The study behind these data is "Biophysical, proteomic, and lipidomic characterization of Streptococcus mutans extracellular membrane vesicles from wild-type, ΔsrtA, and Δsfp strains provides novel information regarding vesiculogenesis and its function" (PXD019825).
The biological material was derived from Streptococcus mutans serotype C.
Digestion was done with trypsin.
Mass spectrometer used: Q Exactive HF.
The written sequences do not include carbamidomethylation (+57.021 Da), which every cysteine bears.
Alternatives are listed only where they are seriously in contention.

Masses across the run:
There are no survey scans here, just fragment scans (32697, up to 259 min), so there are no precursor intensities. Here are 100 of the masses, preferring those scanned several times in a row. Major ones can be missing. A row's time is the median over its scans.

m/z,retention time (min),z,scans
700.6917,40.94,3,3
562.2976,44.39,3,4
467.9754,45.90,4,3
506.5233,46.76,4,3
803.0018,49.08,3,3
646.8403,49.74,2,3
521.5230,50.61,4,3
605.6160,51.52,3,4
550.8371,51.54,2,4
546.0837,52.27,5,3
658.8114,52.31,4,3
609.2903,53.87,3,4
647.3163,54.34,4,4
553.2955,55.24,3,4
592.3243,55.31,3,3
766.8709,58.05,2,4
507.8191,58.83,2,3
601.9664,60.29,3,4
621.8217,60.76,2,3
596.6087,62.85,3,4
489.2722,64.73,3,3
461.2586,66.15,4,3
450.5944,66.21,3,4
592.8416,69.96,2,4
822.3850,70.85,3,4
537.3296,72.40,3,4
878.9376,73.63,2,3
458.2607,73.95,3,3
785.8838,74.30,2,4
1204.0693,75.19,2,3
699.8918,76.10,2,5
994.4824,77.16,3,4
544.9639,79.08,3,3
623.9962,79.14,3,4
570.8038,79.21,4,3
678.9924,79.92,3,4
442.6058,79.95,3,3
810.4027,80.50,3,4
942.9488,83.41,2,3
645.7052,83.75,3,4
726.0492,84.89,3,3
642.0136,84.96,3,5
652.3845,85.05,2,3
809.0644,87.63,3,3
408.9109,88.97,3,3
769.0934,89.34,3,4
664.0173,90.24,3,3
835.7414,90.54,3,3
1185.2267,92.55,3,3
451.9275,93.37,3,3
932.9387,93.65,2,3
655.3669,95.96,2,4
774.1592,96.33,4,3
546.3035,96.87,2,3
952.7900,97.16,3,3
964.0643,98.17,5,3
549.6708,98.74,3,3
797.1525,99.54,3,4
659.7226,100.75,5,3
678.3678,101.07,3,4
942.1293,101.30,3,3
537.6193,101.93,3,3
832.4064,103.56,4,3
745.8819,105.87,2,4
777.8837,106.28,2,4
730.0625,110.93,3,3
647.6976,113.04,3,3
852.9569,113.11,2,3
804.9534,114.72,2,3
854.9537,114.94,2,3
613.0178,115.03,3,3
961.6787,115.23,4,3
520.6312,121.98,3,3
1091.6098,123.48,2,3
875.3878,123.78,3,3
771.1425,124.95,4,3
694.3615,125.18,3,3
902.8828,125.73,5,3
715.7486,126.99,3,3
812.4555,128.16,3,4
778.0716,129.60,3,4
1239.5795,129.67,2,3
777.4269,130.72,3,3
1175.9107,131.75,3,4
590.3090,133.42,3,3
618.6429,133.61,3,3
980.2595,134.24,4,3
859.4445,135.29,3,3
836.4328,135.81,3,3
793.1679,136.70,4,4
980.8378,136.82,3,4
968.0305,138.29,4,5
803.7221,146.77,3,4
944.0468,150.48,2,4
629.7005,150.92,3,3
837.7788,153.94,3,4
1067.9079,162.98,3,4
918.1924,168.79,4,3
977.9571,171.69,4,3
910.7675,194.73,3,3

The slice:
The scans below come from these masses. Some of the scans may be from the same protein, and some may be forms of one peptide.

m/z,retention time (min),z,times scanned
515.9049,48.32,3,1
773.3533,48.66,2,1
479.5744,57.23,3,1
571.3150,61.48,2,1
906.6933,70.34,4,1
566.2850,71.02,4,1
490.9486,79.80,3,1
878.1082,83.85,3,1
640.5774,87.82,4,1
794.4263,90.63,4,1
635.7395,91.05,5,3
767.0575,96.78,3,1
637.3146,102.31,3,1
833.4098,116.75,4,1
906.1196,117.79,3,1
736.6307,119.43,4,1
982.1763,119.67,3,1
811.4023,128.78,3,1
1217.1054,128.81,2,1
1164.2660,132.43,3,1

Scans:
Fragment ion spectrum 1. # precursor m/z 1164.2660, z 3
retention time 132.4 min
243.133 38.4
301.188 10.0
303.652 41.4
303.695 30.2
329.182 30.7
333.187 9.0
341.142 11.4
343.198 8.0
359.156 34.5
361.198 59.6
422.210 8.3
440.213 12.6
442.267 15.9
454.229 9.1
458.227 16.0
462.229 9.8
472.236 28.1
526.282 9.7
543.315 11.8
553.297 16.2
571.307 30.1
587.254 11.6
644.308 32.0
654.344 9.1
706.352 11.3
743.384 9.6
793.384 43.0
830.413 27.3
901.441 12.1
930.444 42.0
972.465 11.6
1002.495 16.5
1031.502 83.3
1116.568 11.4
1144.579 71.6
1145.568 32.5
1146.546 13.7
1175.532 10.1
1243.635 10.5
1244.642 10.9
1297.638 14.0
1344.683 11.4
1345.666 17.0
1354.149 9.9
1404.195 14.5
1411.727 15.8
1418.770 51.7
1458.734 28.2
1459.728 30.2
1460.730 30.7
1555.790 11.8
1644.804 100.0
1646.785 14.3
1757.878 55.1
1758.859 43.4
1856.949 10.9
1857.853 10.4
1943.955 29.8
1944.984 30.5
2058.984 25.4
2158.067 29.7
Ions assigned: y3 = 333.187; y4 = 462.229; y6 = 706.352; y7 = 793.384; y8 = 930.444; y9 = 1031.502; y10 = 1144.579; y11 = 1243.635; y12 = 1344.683; y13 = 1458.734; y15 = 1644.804; y16 = 1757.878; y17 = 1856.949; y18 = 1943.955; y19 = 2058.984; y20 = 2158.067; y26^2 = 1404.195; y27^2 = 1460.730; b2 = 243.133; b5 = 472.236; b6 = 571.307; b5-18 = 454.229; b6-18 = 553.297; a6 = 543.315; int(LTN) = 329.182; int(ETGA) = 359.156; y11 M+1 = 1244.642; y13 M+1 = 1459.728
Putative peptide: IETGAVLTNGTYIVDSVIGENTVITHSMIEASR
Posterior probability: 99%
Next best: none
From: Bifunctional protein GlmU (glmU, Q8DSX2)

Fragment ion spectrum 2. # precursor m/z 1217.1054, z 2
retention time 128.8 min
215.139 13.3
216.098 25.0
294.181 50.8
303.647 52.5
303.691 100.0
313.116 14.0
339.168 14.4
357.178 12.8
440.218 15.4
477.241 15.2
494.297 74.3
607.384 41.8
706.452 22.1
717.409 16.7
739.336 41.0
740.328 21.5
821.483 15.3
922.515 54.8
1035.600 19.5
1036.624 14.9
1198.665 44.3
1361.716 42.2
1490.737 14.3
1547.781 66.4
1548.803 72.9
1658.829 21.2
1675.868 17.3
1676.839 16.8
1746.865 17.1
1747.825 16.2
Ions assigned: y2 = 294.181; y4 = 494.297; y5 = 607.384; y6 = 706.452; y7 = 821.483; y8 = 922.515; y9 = 1035.600; y10 = 1198.665; y11 = 1361.716; y13 = 1547.781; y14 = 1675.868; y15 = 1746.865; b3 = 357.178; y14-17 = 1658.829; b3-18 = 339.168; b4-18 = 440.218; b7-18 = 739.336; b7-17 = 740.328; a2 = 215.139; int(NT) = 216.098
Putative peptide: EINTNNAQGEYYLTDVISIFK selected as M+1
Posterior probability: 99%
Next best: none
From: Bifunctional protein GlmU (glmU, Q8DSX2)

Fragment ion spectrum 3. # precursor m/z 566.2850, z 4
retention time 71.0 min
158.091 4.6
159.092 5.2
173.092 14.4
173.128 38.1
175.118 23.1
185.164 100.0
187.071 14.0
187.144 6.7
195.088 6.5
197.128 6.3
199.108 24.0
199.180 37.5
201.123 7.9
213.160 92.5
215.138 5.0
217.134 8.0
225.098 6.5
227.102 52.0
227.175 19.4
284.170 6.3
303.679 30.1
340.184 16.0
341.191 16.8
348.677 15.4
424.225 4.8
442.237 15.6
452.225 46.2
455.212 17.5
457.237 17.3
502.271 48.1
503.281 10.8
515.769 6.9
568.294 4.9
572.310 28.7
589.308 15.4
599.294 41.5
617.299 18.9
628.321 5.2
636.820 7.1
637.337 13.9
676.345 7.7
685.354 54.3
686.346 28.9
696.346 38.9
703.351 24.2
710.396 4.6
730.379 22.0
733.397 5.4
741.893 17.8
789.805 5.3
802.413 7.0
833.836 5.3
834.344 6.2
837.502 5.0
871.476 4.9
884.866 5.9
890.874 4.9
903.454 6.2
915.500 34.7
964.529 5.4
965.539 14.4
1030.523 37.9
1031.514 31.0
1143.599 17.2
Ions assigned: y1 = 175.118; y4 = 452.225; y5 = 599.294; y6 = 696.346; y6^2 = 348.677; b2 = 225.098; b6 = 637.337; y1-17 = 158.091
Putative peptide: SHKNVATILTAEADDPFGYGR
Posterior probability: 90%
Next best: none
From: Bifunctional protein GlmU (glmU, Q8DSX2)

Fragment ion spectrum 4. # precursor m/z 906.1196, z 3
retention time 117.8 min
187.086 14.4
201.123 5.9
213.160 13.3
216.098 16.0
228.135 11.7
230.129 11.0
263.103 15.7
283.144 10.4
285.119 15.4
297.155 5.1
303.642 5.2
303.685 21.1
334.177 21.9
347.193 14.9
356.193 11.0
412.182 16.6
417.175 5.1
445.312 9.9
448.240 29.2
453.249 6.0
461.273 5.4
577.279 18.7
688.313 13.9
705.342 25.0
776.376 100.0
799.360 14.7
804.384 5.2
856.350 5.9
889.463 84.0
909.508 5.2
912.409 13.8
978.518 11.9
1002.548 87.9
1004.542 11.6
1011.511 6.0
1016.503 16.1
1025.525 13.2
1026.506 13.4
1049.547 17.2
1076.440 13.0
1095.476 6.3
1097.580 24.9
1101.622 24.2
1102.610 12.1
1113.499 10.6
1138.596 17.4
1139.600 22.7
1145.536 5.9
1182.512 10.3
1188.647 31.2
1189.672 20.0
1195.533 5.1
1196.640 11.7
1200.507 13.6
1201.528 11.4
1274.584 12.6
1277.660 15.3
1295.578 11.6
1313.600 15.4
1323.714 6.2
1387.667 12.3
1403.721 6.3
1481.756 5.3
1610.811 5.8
Ions assigned: y3 = 347.193; y4 = 448.240; y5 = 577.279; y6 = 705.342; y7 = 776.376; y8 = 889.463; y9 = 1002.548; y10 = 1101.622; y11 = 1188.647; y13 = 1403.721; b3 = 334.177; b7 = 856.350; b9 = 1113.499; b10 = 1200.507; b11 = 1313.600; y6-17 = 688.313; b9-18 = 1095.476; b10-18 = 1182.512; b11-18 = 1295.578; b14-18^2 = 799.360; int(SL) = 201.123; int(VI) = 213.160; int(SQ) = 216.098; int(FD) = 263.103
Putative peptide: LGYFDEMKESLSQSVILAQETAEK
Posterior probability: 99%
Next best: none
From: DivIVA domain-containing protein (IGS65_005155, A0AAX1K0I7)

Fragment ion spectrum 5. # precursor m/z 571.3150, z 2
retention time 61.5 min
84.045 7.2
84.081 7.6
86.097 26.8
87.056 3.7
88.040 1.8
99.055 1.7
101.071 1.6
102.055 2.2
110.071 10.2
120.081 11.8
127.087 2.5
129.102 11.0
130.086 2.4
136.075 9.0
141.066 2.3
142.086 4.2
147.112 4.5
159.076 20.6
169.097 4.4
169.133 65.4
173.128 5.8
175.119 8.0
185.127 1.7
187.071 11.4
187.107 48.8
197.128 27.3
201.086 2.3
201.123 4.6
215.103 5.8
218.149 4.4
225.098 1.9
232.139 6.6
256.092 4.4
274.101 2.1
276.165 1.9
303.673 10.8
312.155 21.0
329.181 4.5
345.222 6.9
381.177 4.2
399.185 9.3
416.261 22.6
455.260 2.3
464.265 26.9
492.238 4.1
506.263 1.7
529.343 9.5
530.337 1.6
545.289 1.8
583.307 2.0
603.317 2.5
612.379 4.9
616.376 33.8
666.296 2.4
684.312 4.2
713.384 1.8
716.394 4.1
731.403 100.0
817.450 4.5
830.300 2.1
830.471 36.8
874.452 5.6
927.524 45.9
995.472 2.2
Ions assigned: y1 = 175.119; y2 = 232.139; y3 = 345.222; y4 = 416.261; y5 = 529.343; y6 = 616.376; y7 = 731.403; y8 = 830.471; y9 = 927.524; y9^2 = 464.265; b2 = 215.103; b3 = 312.155; y9-18^2 = 455.260; a1 = 88.040; a2 = 187.107; int(VP-28) = 169.133; int(SI-28) = 173.128; int(IA) = 185.127; int(VP) = 197.128; int(SI) = 201.123; int(PVDS) = 399.185; int(PVDSIA) = 583.307; immonium L/I = 86.097
Putative peptide: DVPVDSIAIGR
Posterior probability: 99%
Next best: none
From: Bifunctional protein GlmU (glmU, Q8DSX2)

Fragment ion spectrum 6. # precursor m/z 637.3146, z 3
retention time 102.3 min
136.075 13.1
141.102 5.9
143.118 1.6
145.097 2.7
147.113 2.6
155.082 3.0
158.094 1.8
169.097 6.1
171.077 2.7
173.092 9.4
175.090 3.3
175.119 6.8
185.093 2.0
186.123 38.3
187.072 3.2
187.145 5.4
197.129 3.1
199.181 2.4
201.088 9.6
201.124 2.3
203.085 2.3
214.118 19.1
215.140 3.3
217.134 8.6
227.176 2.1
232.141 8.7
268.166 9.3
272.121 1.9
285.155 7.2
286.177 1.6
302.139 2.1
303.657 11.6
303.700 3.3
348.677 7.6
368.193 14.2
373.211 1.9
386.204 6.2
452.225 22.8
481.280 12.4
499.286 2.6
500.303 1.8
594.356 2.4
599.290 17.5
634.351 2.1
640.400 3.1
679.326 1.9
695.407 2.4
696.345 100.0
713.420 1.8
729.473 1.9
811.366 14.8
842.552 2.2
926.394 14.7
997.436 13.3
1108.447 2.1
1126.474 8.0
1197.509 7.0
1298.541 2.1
Compared with scan 3, the neutral mass is about 352.19 Da lighter. Recurring here: scan 3's y1, y4, y5, y6 and y6^2. Shifted by that mass: that scan's b6 to 285.155 (b3 here).
Ions assigned: y1 = 175.119; y2 = 232.141; y4 = 452.225; y5 = 599.290; y6 = 696.345; y6^2 = 348.677; y7 = 811.366; y8 = 926.394; y9 = 997.436; y10 = 1126.474; y11 = 1197.509; y12 = 1298.541; b2 = 214.118; b3 = 285.155; b4 = 386.204; b5 = 499.286; b7 = 713.420; y1-17 = 158.094; y6-17 = 679.326; b4-18 = 368.193; b5-18 = 481.280; b6-18 = 594.356; b7-18 = 695.407; a2 = 186.123; int(AT-28) = 145.097; int(AT-18) = 155.082; int(AT) = 173.092; int(AD) = 187.072; int(TI-28) = 187.145; int(TI-18) = 197.129; int(IL-28) = 199.181; int(AE) = 201.088; int(TI) = 215.140; int(IL) = 227.176; int(ATI-18) = 268.166; int(AEA) = 272.121; int(ATI) = 286.177; immonium Y = 136.075
Putative peptide: NVATILTAEADDPFGYGR
Posterior probability: 99%
Next best: none
From: Bifunctional protein GlmU (glmU, Q8DSX2)

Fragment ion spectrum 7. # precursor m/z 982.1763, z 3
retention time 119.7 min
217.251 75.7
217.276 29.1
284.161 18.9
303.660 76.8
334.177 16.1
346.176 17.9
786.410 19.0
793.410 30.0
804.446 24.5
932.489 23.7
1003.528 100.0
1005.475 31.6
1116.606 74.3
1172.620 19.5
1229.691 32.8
Ions assigned: y7 = 804.446; y8 = 932.489; y9 = 1003.528; y10 = 1116.606; y11 = 1229.691; b3 = 334.177
Putative peptide: LGYFDEMKESLSQSVILAQETAEKVK selected as M+1
Posterior probability: 60%
Next best: none
From: DivIVA domain-containing protein (IGS65_005155, A0AAX1K0I7), if the peptide is right

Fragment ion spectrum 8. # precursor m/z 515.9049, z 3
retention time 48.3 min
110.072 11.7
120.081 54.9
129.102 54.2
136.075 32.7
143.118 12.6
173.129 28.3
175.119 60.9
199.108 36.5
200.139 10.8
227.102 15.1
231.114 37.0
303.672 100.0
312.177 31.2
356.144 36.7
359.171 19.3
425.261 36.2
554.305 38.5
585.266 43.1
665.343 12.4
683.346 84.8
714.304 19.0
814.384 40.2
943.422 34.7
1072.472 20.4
Ions assigned: y1 = 175.119; y2 = 312.177; y3 = 425.261; y4 = 554.305; y5 = 683.346; y6 = 814.384; y7 = 943.422; y8 = 1072.472; y9^2 = 585.266; b3-18 = 359.171; b6-18 = 714.304; int(TP) = 199.108; int(PE) = 227.102; int(PEE) = 356.144; immonium H = 110.072; immonium F = 120.081
Putative peptide: QFTPEEMEELHR
Posterior probability: 99%
Next best: none
From: DivIVA domain-containing protein (IGS65_005155, A0AAX1K0I7)

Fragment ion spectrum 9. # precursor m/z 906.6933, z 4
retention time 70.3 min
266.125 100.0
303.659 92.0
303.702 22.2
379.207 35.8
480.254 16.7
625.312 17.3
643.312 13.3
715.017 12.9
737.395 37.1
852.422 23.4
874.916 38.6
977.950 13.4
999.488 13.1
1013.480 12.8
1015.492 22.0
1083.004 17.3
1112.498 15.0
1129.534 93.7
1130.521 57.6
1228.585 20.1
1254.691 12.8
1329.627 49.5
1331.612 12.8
Ions assigned: y6 = 737.395; y7 = 852.422; y8 = 1015.492; y9 = 1129.534; y10 = 1228.585; y11 = 1329.627; b3 = 266.125; b4 = 379.207; b5 = 480.254; b6 = 643.312; b17^2 = 874.916; y9-17 = 1112.498; b6-18 = 625.312; b22-17^2 = 1083.004
Putative peptide: AGHLTYIGNAEVGHDVNFGAGTITVNYDGQNKYK
Posterior probability: 90%
Next best: none
From: Bifunctional protein GlmU (glmU, Q8DSX2)

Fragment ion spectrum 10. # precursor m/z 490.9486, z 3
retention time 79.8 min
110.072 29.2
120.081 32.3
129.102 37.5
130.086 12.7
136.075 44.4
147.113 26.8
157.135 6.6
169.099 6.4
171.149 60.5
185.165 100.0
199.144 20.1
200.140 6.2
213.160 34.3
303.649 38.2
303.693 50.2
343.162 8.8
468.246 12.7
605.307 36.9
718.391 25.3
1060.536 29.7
Ions assigned: y1 = 147.113; y4 = 468.246; y5 = 605.307; y6 = 718.391; y9 = 1060.536; b2 = 213.160; y1-18 = 129.102; y1-17 = 130.086; a2 = 185.165; int(VV-28) = 171.149; int(VV) = 199.144; int(DNL) = 343.162; immonium H = 110.072; immonium F = 120.081
Putative peptide: LVVVDNLLHSSFK
Posterior probability: 99%
Next best: none
From: UDP-glucose 4-epimerase (galE, A0AAX1K1M2)

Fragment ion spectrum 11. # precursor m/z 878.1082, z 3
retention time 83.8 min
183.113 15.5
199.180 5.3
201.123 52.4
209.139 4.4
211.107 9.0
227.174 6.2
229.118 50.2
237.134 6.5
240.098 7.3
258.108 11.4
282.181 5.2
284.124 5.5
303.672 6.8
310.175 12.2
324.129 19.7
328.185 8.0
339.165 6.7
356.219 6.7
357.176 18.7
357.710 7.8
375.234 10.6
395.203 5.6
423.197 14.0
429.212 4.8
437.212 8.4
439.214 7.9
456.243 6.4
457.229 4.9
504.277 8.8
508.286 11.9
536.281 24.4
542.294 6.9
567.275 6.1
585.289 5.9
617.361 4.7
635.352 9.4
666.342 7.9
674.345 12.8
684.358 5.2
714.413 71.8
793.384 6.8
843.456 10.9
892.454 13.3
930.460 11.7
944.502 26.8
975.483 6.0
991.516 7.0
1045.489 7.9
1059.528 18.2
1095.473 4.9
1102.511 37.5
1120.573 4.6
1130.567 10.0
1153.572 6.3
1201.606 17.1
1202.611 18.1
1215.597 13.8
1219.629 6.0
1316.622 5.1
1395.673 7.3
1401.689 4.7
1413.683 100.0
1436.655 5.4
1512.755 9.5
Ions assigned: y3 = 375.234; y4 = 504.277; y5 = 617.361; y6 = 714.413; y6^2 = 357.710; y7 = 843.456; y8 = 944.502; y9 = 1059.528; y10 = 1130.567; y11 = 1201.606; y12 = 1316.622; y13 = 1413.683; y14 = 1512.755; y22^2 = 1202.611; b2 = 229.118; b3 = 328.185; b4 = 457.229; b5 = 585.289; b6 = 684.358; b11 = 1219.629; y13-18 = 1395.673; b2-18 = 211.107; b3-18 = 310.175; b4-18 = 439.214; b5-18 = 567.275; b6-18 = 666.342; a2 = 201.123; int(HV-28) = 209.139; int(HV) = 237.134; int(EQ-18) = 240.098; int(EQ) = 258.108; int(PDA) = 284.124; int(GEH) = 324.129; int(VEQ-18) = 339.165; int(VEQ) = 357.176; int(GEHV) = 423.197; int(LGEH) = 437.212; int(VVEQ) = 456.243
Putative peptide: EVVEQVLGEHVPDAADTEPIEVTR
Posterior probability: 99%
Next best: none
From: DivIVA domain-containing protein (IGS65_005155, A0AAX1K0I7)

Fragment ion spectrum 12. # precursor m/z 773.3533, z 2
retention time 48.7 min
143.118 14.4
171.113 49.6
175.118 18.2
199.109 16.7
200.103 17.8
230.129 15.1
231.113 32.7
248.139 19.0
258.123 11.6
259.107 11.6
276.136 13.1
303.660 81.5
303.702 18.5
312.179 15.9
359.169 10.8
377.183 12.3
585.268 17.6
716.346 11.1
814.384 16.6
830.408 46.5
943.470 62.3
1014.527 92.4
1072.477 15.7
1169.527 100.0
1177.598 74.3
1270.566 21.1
The same neutral mass as scan 8, in a different charge state and at about the same time. Recurring here: scan 8's y1, y2, y6, y8 and y9^2.
Ions assigned: y1 = 175.118; y2 = 312.179; y6 = 814.384; y8 = 1072.477; y9 = 1169.527; y9^2 = 585.268; y10 = 1270.566; b2 = 276.136; b3 = 377.183; b2-18 = 258.123; b2-17 = 259.107; b3-18 = 359.169; a2 = 248.139
Putative peptide: QFTPEEMEELHR
Posterior probability: 99%
Next best: none
From: DivIVA domain-containing protein (IGS65_005155, A0AAX1K0I7)

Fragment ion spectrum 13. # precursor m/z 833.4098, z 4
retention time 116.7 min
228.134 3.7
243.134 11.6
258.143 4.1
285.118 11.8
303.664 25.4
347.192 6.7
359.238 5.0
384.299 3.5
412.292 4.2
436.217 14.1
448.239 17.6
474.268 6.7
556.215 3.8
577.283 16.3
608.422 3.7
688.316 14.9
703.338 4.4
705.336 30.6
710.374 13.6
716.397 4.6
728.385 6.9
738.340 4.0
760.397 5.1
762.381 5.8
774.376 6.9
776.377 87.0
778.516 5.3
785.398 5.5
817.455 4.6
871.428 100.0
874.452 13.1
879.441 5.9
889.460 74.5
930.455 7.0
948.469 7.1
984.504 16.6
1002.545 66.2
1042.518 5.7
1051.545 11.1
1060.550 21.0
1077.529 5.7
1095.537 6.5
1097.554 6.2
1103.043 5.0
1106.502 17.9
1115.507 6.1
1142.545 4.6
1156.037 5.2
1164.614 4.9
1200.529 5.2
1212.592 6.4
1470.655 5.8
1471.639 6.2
Against scan 4, this peptide measures about 614.27 Da heavier. Shared peaks include that scan's y3, y4, y5, y6, y7, y8 and y9. Shifted by that mass: scan 4's b3 to 948.469 (b8 here), b7 to 1470.655 (b12 here).
Ions assigned: y3 = 347.192; y4 = 448.239; y5 = 577.283; y6 = 705.336; y7 = 776.377; y8 = 889.460; y9 = 1002.545; b2 = 243.134; b6 = 728.385; b7 = 785.398; b8 = 948.469; b9 = 1095.537; b12 = 1470.655; b19^2 = 1115.507; y2-18 = 258.143; y6-17 = 688.316; b6-18 = 710.374; b8-18 = 930.455; b9-18 = 1077.529; b19-18^2 = 1106.502; b20-18^2 = 1156.037; b21-18^2 = 1212.592
Putative peptide: ELEDKLGYFDEMKESLSQSVILAQETAEK
Posterior probability: 99%
Next best: none
From: DivIVA domain-containing protein (IGS65_005155, A0AAX1K0I7)

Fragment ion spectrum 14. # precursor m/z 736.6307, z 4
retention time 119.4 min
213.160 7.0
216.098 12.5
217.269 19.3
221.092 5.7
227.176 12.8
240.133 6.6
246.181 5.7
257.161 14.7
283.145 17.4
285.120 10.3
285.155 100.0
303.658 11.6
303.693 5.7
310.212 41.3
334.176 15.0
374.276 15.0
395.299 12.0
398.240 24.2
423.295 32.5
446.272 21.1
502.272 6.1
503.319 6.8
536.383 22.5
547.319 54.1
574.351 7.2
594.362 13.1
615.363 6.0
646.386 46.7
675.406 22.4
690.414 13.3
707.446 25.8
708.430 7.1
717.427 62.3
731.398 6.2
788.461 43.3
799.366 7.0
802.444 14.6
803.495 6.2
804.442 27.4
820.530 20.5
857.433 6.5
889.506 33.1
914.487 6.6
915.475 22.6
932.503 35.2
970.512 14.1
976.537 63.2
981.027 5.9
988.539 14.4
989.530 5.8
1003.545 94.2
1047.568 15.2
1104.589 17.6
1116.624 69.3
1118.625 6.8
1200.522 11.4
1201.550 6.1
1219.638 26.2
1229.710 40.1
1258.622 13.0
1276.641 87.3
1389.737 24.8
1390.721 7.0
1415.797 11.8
Against scan 4, the neutral mass is about 227.16 Da heavier. The peaks in common include that scan's b3 and b10. Moved by the same mass: scan 4's y3 to 574.351 (y5 here), y4 to 675.406 (y6 here), y5 to 804.442 (y7 here), y6 to 932.503 (y8 here), y7 to 1003.545 (y9 here).
Ions assigned: y2 = 246.181; y3 = 374.276; y4 = 503.319; y5 = 574.351; y6 = 675.406; y7 = 804.442; y8 = 932.503; y9 = 1003.545; y9^2 = 502.272; y10 = 1116.624; y11 = 1229.710; y11^2 = 615.363; y13 = 1415.797; b3 = 334.176; b10 = 1200.522; y8-18 = 914.487; y8-17 = 915.475; b14-18^2 = 799.366
Putative peptide: LGYFDEMKESLSQSVILAQETAEKVK
Posterior probability: 99%
Next best: none
From: DivIVA domain-containing protein (IGS65_005155, A0AAX1K0I7)

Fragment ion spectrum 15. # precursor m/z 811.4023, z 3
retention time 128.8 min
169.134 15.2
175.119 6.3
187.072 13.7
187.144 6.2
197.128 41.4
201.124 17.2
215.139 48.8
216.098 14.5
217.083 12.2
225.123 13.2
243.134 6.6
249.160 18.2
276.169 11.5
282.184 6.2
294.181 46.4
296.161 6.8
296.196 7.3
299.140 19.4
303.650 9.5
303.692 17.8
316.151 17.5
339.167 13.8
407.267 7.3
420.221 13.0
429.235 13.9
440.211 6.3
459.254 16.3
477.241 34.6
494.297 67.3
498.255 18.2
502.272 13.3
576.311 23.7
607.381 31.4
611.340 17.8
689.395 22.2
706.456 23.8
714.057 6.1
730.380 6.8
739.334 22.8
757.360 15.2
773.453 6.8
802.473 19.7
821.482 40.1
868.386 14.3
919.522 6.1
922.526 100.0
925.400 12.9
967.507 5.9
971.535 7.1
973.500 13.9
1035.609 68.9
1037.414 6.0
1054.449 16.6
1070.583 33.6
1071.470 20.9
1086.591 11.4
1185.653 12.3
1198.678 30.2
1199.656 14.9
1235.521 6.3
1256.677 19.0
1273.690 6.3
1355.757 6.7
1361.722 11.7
Ions assigned: y2 = 294.181; y3 = 407.267; y4 = 494.297; y5 = 607.381; y6 = 706.456; y7 = 821.482; y8 = 922.526; y9 = 1035.609; y10 = 1198.678; b2 = 243.134; b10 = 1071.470; y2-18 = 276.169; b2-18 = 225.123; b3-18 = 339.167; b4-18 = 440.211; b7-18 = 739.334; b8-17 = 868.386; b9-17 = 925.400; b10-17 = 1054.449; a2 = 215.139; int(GE) = 187.072; int(IS) = 201.124; int(NT) = 216.098; int(TD) = 217.083; int(TDV) = 316.151; int(LTDV) = 429.235
Putative peptide: EINTNNAQGEYYLTDVISIFK
Posterior probability: 99%
Next best: none
From: Bifunctional protein GlmU (glmU, Q8DSX2)

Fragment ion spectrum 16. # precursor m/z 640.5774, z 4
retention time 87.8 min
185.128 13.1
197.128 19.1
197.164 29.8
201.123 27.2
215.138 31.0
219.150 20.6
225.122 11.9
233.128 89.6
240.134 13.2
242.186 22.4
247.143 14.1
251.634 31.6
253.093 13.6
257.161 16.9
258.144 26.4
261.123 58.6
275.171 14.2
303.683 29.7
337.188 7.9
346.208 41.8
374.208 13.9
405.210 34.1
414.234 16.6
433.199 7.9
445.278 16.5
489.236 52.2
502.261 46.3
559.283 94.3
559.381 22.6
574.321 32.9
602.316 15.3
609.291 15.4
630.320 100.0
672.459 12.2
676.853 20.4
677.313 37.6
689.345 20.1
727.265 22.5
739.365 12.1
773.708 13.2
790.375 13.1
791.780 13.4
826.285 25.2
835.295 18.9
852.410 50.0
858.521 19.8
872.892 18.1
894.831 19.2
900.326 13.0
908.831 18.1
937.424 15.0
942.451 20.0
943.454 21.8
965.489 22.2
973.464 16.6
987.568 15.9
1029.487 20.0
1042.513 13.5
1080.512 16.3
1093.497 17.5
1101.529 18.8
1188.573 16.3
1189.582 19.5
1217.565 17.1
Ions assigned: y2 = 275.171; y3 = 346.208; y4 = 445.278; y5 = 574.321; y6 = 689.345; y7 = 852.410; y8 = 965.489; y9 = 1080.512; y10 = 1217.565; y10^2 = 609.291; y13^2 = 790.375; y17^2 = 1029.487; b2 = 242.186; y2-18 = 257.161; y2-17 = 258.144; int(LPY) = 374.208; int(PYLD) = 489.236; int(PYLDI) = 602.316
Putative peptide: KLPYLDIHSFQHDIYDEVAQK
Posterior probability: 99%
Next best: none
From: Aminotransferase (SMU_376, Q8DVT9)

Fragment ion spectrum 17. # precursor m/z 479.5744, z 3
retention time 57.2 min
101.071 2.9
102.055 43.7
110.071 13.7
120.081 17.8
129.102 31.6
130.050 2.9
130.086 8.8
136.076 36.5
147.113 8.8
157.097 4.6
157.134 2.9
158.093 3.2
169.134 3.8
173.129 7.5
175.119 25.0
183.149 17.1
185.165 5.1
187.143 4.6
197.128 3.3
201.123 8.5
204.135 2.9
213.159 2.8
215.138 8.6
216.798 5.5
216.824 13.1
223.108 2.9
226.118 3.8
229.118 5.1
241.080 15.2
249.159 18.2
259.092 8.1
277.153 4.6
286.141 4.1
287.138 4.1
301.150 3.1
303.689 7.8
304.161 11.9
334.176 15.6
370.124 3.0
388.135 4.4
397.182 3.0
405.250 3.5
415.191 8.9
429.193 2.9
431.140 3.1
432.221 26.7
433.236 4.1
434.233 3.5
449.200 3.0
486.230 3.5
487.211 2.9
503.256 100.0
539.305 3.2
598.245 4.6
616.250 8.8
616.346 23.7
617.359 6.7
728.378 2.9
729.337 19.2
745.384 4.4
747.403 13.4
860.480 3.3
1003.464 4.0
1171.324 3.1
Ions assigned: none made
Putative peptide: unassigned

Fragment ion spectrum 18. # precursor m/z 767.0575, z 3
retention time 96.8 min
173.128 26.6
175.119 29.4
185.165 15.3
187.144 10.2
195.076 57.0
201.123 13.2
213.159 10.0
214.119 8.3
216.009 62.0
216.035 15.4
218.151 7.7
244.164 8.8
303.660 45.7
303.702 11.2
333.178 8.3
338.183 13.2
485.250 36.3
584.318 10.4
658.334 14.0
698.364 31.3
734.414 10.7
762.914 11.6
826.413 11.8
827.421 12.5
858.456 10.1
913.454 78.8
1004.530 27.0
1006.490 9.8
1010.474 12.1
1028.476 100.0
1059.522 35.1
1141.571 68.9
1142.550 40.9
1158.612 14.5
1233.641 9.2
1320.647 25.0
Ions assigned: y1 = 175.119; y2 = 338.183; y3 = 485.250; y4 = 584.318; y5 = 698.364; y6 = 826.413; y7 = 913.454; y8 = 1028.476; y9 = 1141.571; b6 = 658.334; b8 = 858.456; b10 = 1059.522; b11 = 1158.612; y8-18 = 1010.474; int(IS-28) = 173.128; int(VL-28) = 185.165; int(IS) = 201.123; int(VL) = 213.159; int(NV) = 214.119; y6 M+1 = 827.421
Putative peptide: VKDISDSISNVLDSQNVFYR
Posterior probability: 99%
Next best: none
From: Aminotransferase (SMU_376, Q8DVT9)

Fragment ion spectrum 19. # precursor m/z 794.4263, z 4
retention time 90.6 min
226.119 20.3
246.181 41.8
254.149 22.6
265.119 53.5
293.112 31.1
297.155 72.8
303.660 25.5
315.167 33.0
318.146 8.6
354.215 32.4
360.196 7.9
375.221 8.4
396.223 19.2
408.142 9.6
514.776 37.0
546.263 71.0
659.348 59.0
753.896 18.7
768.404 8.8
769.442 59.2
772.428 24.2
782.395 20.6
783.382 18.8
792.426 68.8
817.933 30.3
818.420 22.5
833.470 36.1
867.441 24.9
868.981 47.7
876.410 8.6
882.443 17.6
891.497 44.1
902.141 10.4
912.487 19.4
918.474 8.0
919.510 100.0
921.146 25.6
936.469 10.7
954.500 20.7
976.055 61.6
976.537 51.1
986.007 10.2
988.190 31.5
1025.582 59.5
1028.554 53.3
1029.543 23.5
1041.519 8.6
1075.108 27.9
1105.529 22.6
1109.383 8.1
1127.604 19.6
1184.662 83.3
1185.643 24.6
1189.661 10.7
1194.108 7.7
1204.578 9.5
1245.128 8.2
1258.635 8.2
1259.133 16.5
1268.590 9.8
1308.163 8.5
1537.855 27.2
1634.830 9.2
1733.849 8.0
Ions assigned: y2 = 246.181; y3 = 375.221; y7 = 792.426; y8 = 891.497; y9 = 1028.554; y9^2 = 514.776; y10 = 1127.604; y24^3 = 902.141; y25^3 = 921.146; b3 = 315.167; b14^2 = 753.896; b3-18 = 297.155; b4-18 = 396.223; int(VGP) = 254.149; int(GPY) = 318.146
Putative peptide: NVTVGPYAHLRPNSVLEEAVHVGNFVEVK
Posterior probability: 90%
Next best: none
From: Bifunctional protein GlmU (glmU, Q8DSX2)

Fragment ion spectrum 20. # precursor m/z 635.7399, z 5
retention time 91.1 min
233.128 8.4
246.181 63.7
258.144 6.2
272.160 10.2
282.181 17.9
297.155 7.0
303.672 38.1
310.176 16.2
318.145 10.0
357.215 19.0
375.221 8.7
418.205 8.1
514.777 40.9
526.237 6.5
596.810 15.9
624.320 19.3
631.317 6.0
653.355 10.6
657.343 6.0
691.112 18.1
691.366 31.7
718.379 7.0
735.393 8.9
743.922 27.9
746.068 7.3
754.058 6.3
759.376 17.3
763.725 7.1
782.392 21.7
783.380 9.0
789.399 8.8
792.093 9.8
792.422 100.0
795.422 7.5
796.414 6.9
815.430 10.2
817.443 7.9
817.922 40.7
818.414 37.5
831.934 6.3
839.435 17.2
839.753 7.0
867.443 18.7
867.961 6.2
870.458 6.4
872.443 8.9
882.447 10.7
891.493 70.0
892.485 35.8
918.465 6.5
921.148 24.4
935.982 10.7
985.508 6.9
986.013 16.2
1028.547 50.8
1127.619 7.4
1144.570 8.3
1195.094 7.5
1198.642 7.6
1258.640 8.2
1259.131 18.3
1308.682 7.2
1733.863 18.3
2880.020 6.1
The same neutral mass as scan 19, at another charge and at about the same time. The peaks in common include that scan's y2, y3, y7, y8, y9, y9^2, y10 and y25^3.
Ions assigned: y2 = 246.181; y3 = 375.221; y6 = 735.393; y7 = 792.422; y8 = 891.493; y9 = 1028.547; y9^2 = 514.777; y10 = 1127.619; y11 = 1198.642; y20^3 = 746.068; y22^3 = 815.430; y25^3 = 921.148; b12^2 = 653.355; y3-18 = 357.215; y6-17 = 718.379; b3-18 = 297.155; int(TVG) = 258.144; int(GPY) = 318.145; int(VGNF) = 418.205
Putative peptide: NVTVGPYAHLRPNSVLEEAVHVGNFVEVK
Posterior probability: 90%
Next best: none
From: Bifunctional protein GlmU (glmU, Q8DSX2)

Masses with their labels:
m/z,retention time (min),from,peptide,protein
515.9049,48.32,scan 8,QFTPEEMEELHR,DivIVA domain-containing protein (A0AAX1K0I7)
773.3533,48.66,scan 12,QFTPEEMEELHR,DivIVA domain-containing protein (A0AAX1K0I7)
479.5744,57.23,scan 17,unlabelled,-
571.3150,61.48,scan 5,DVPVDSIAIGR,glmU
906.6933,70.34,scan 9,AGHLTYIGNAEVGHDVNFGAGTITVNYDGQNKYK,glmU
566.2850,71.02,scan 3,SHKNVATILTAEADDPFGYGR,glmU
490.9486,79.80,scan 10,LVVVDNLLHSSFK,galE
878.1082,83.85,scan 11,EVVEQVLGEHVPDAADTEPIEVTR,DivIVA domain-containing protein (A0AAX1K0I7)
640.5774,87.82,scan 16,KLPYLDIHSFQHDIYDEVAQK,Aminotransferase (Q8DVT9)
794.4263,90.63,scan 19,NVTVGPYAHLRPNSVLEEAVHVGNFVEVK,glmU
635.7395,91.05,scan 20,NVTVGPYAHLRPNSVLEEAVHVGNFVEVK,glmU
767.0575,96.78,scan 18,VKDISDSISNVLDSQNVFYR,Aminotransferase (Q8DVT9)
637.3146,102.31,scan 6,NVATILTAEADDPFGYGR,glmU
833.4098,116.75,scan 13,ELEDKLGYFDEMKESLSQSVILAQETAEK,DivIVA domain-containing protein (A0AAX1K0I7)
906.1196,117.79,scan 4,LGYFDEMKESLSQSVILAQETAEK,DivIVA domain-containing protein (A0AAX1K0I7)
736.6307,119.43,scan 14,LGYFDEMKESLSQSVILAQETAEKVK,DivIVA domain-containing protein (A0AAX1K0I7)
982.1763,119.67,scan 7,LGYFDEMKESLSQSVILAQETAEKVK selected as M+1 (uncertain),"DivIVA domain-containing protein (A0AAX1K0I7), if the peptide is right"
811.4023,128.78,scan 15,EINTNNAQGEYYLTDVISIFK,glmU
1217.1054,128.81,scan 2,EINTNNAQGEYYLTDVISIFK selected as M+1,glmU
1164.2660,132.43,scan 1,IETGAVLTNGTYIVDSVIGENTVITHSMIEASR,glmU

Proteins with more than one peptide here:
- Scans 1, 2, 3, 5, 6, 9, 15, 19 and 20: 7 peptides of Bifunctional protein GlmU (glmU, Q8DSX2). These scans cover residues 120-140, 186-206, 286-318, 322-350, 360-393 and 429-439 of its 459 residues.
- Scans 4, 8, 11, 12, 13 and 14: 5 peptides of DivIVA domain-containing protein (IGS65_005155, A0AAX1K0I7). These scans cover residues 52-82 and 179-214 of its 271 residues. Scan 7 may belong here too.
- Scans 16 and 18: 2 peptides of Aminotransferase (SMU_376, Q8DVT9). These scans cover residues 70-90 and 323-342 of its 412 residues.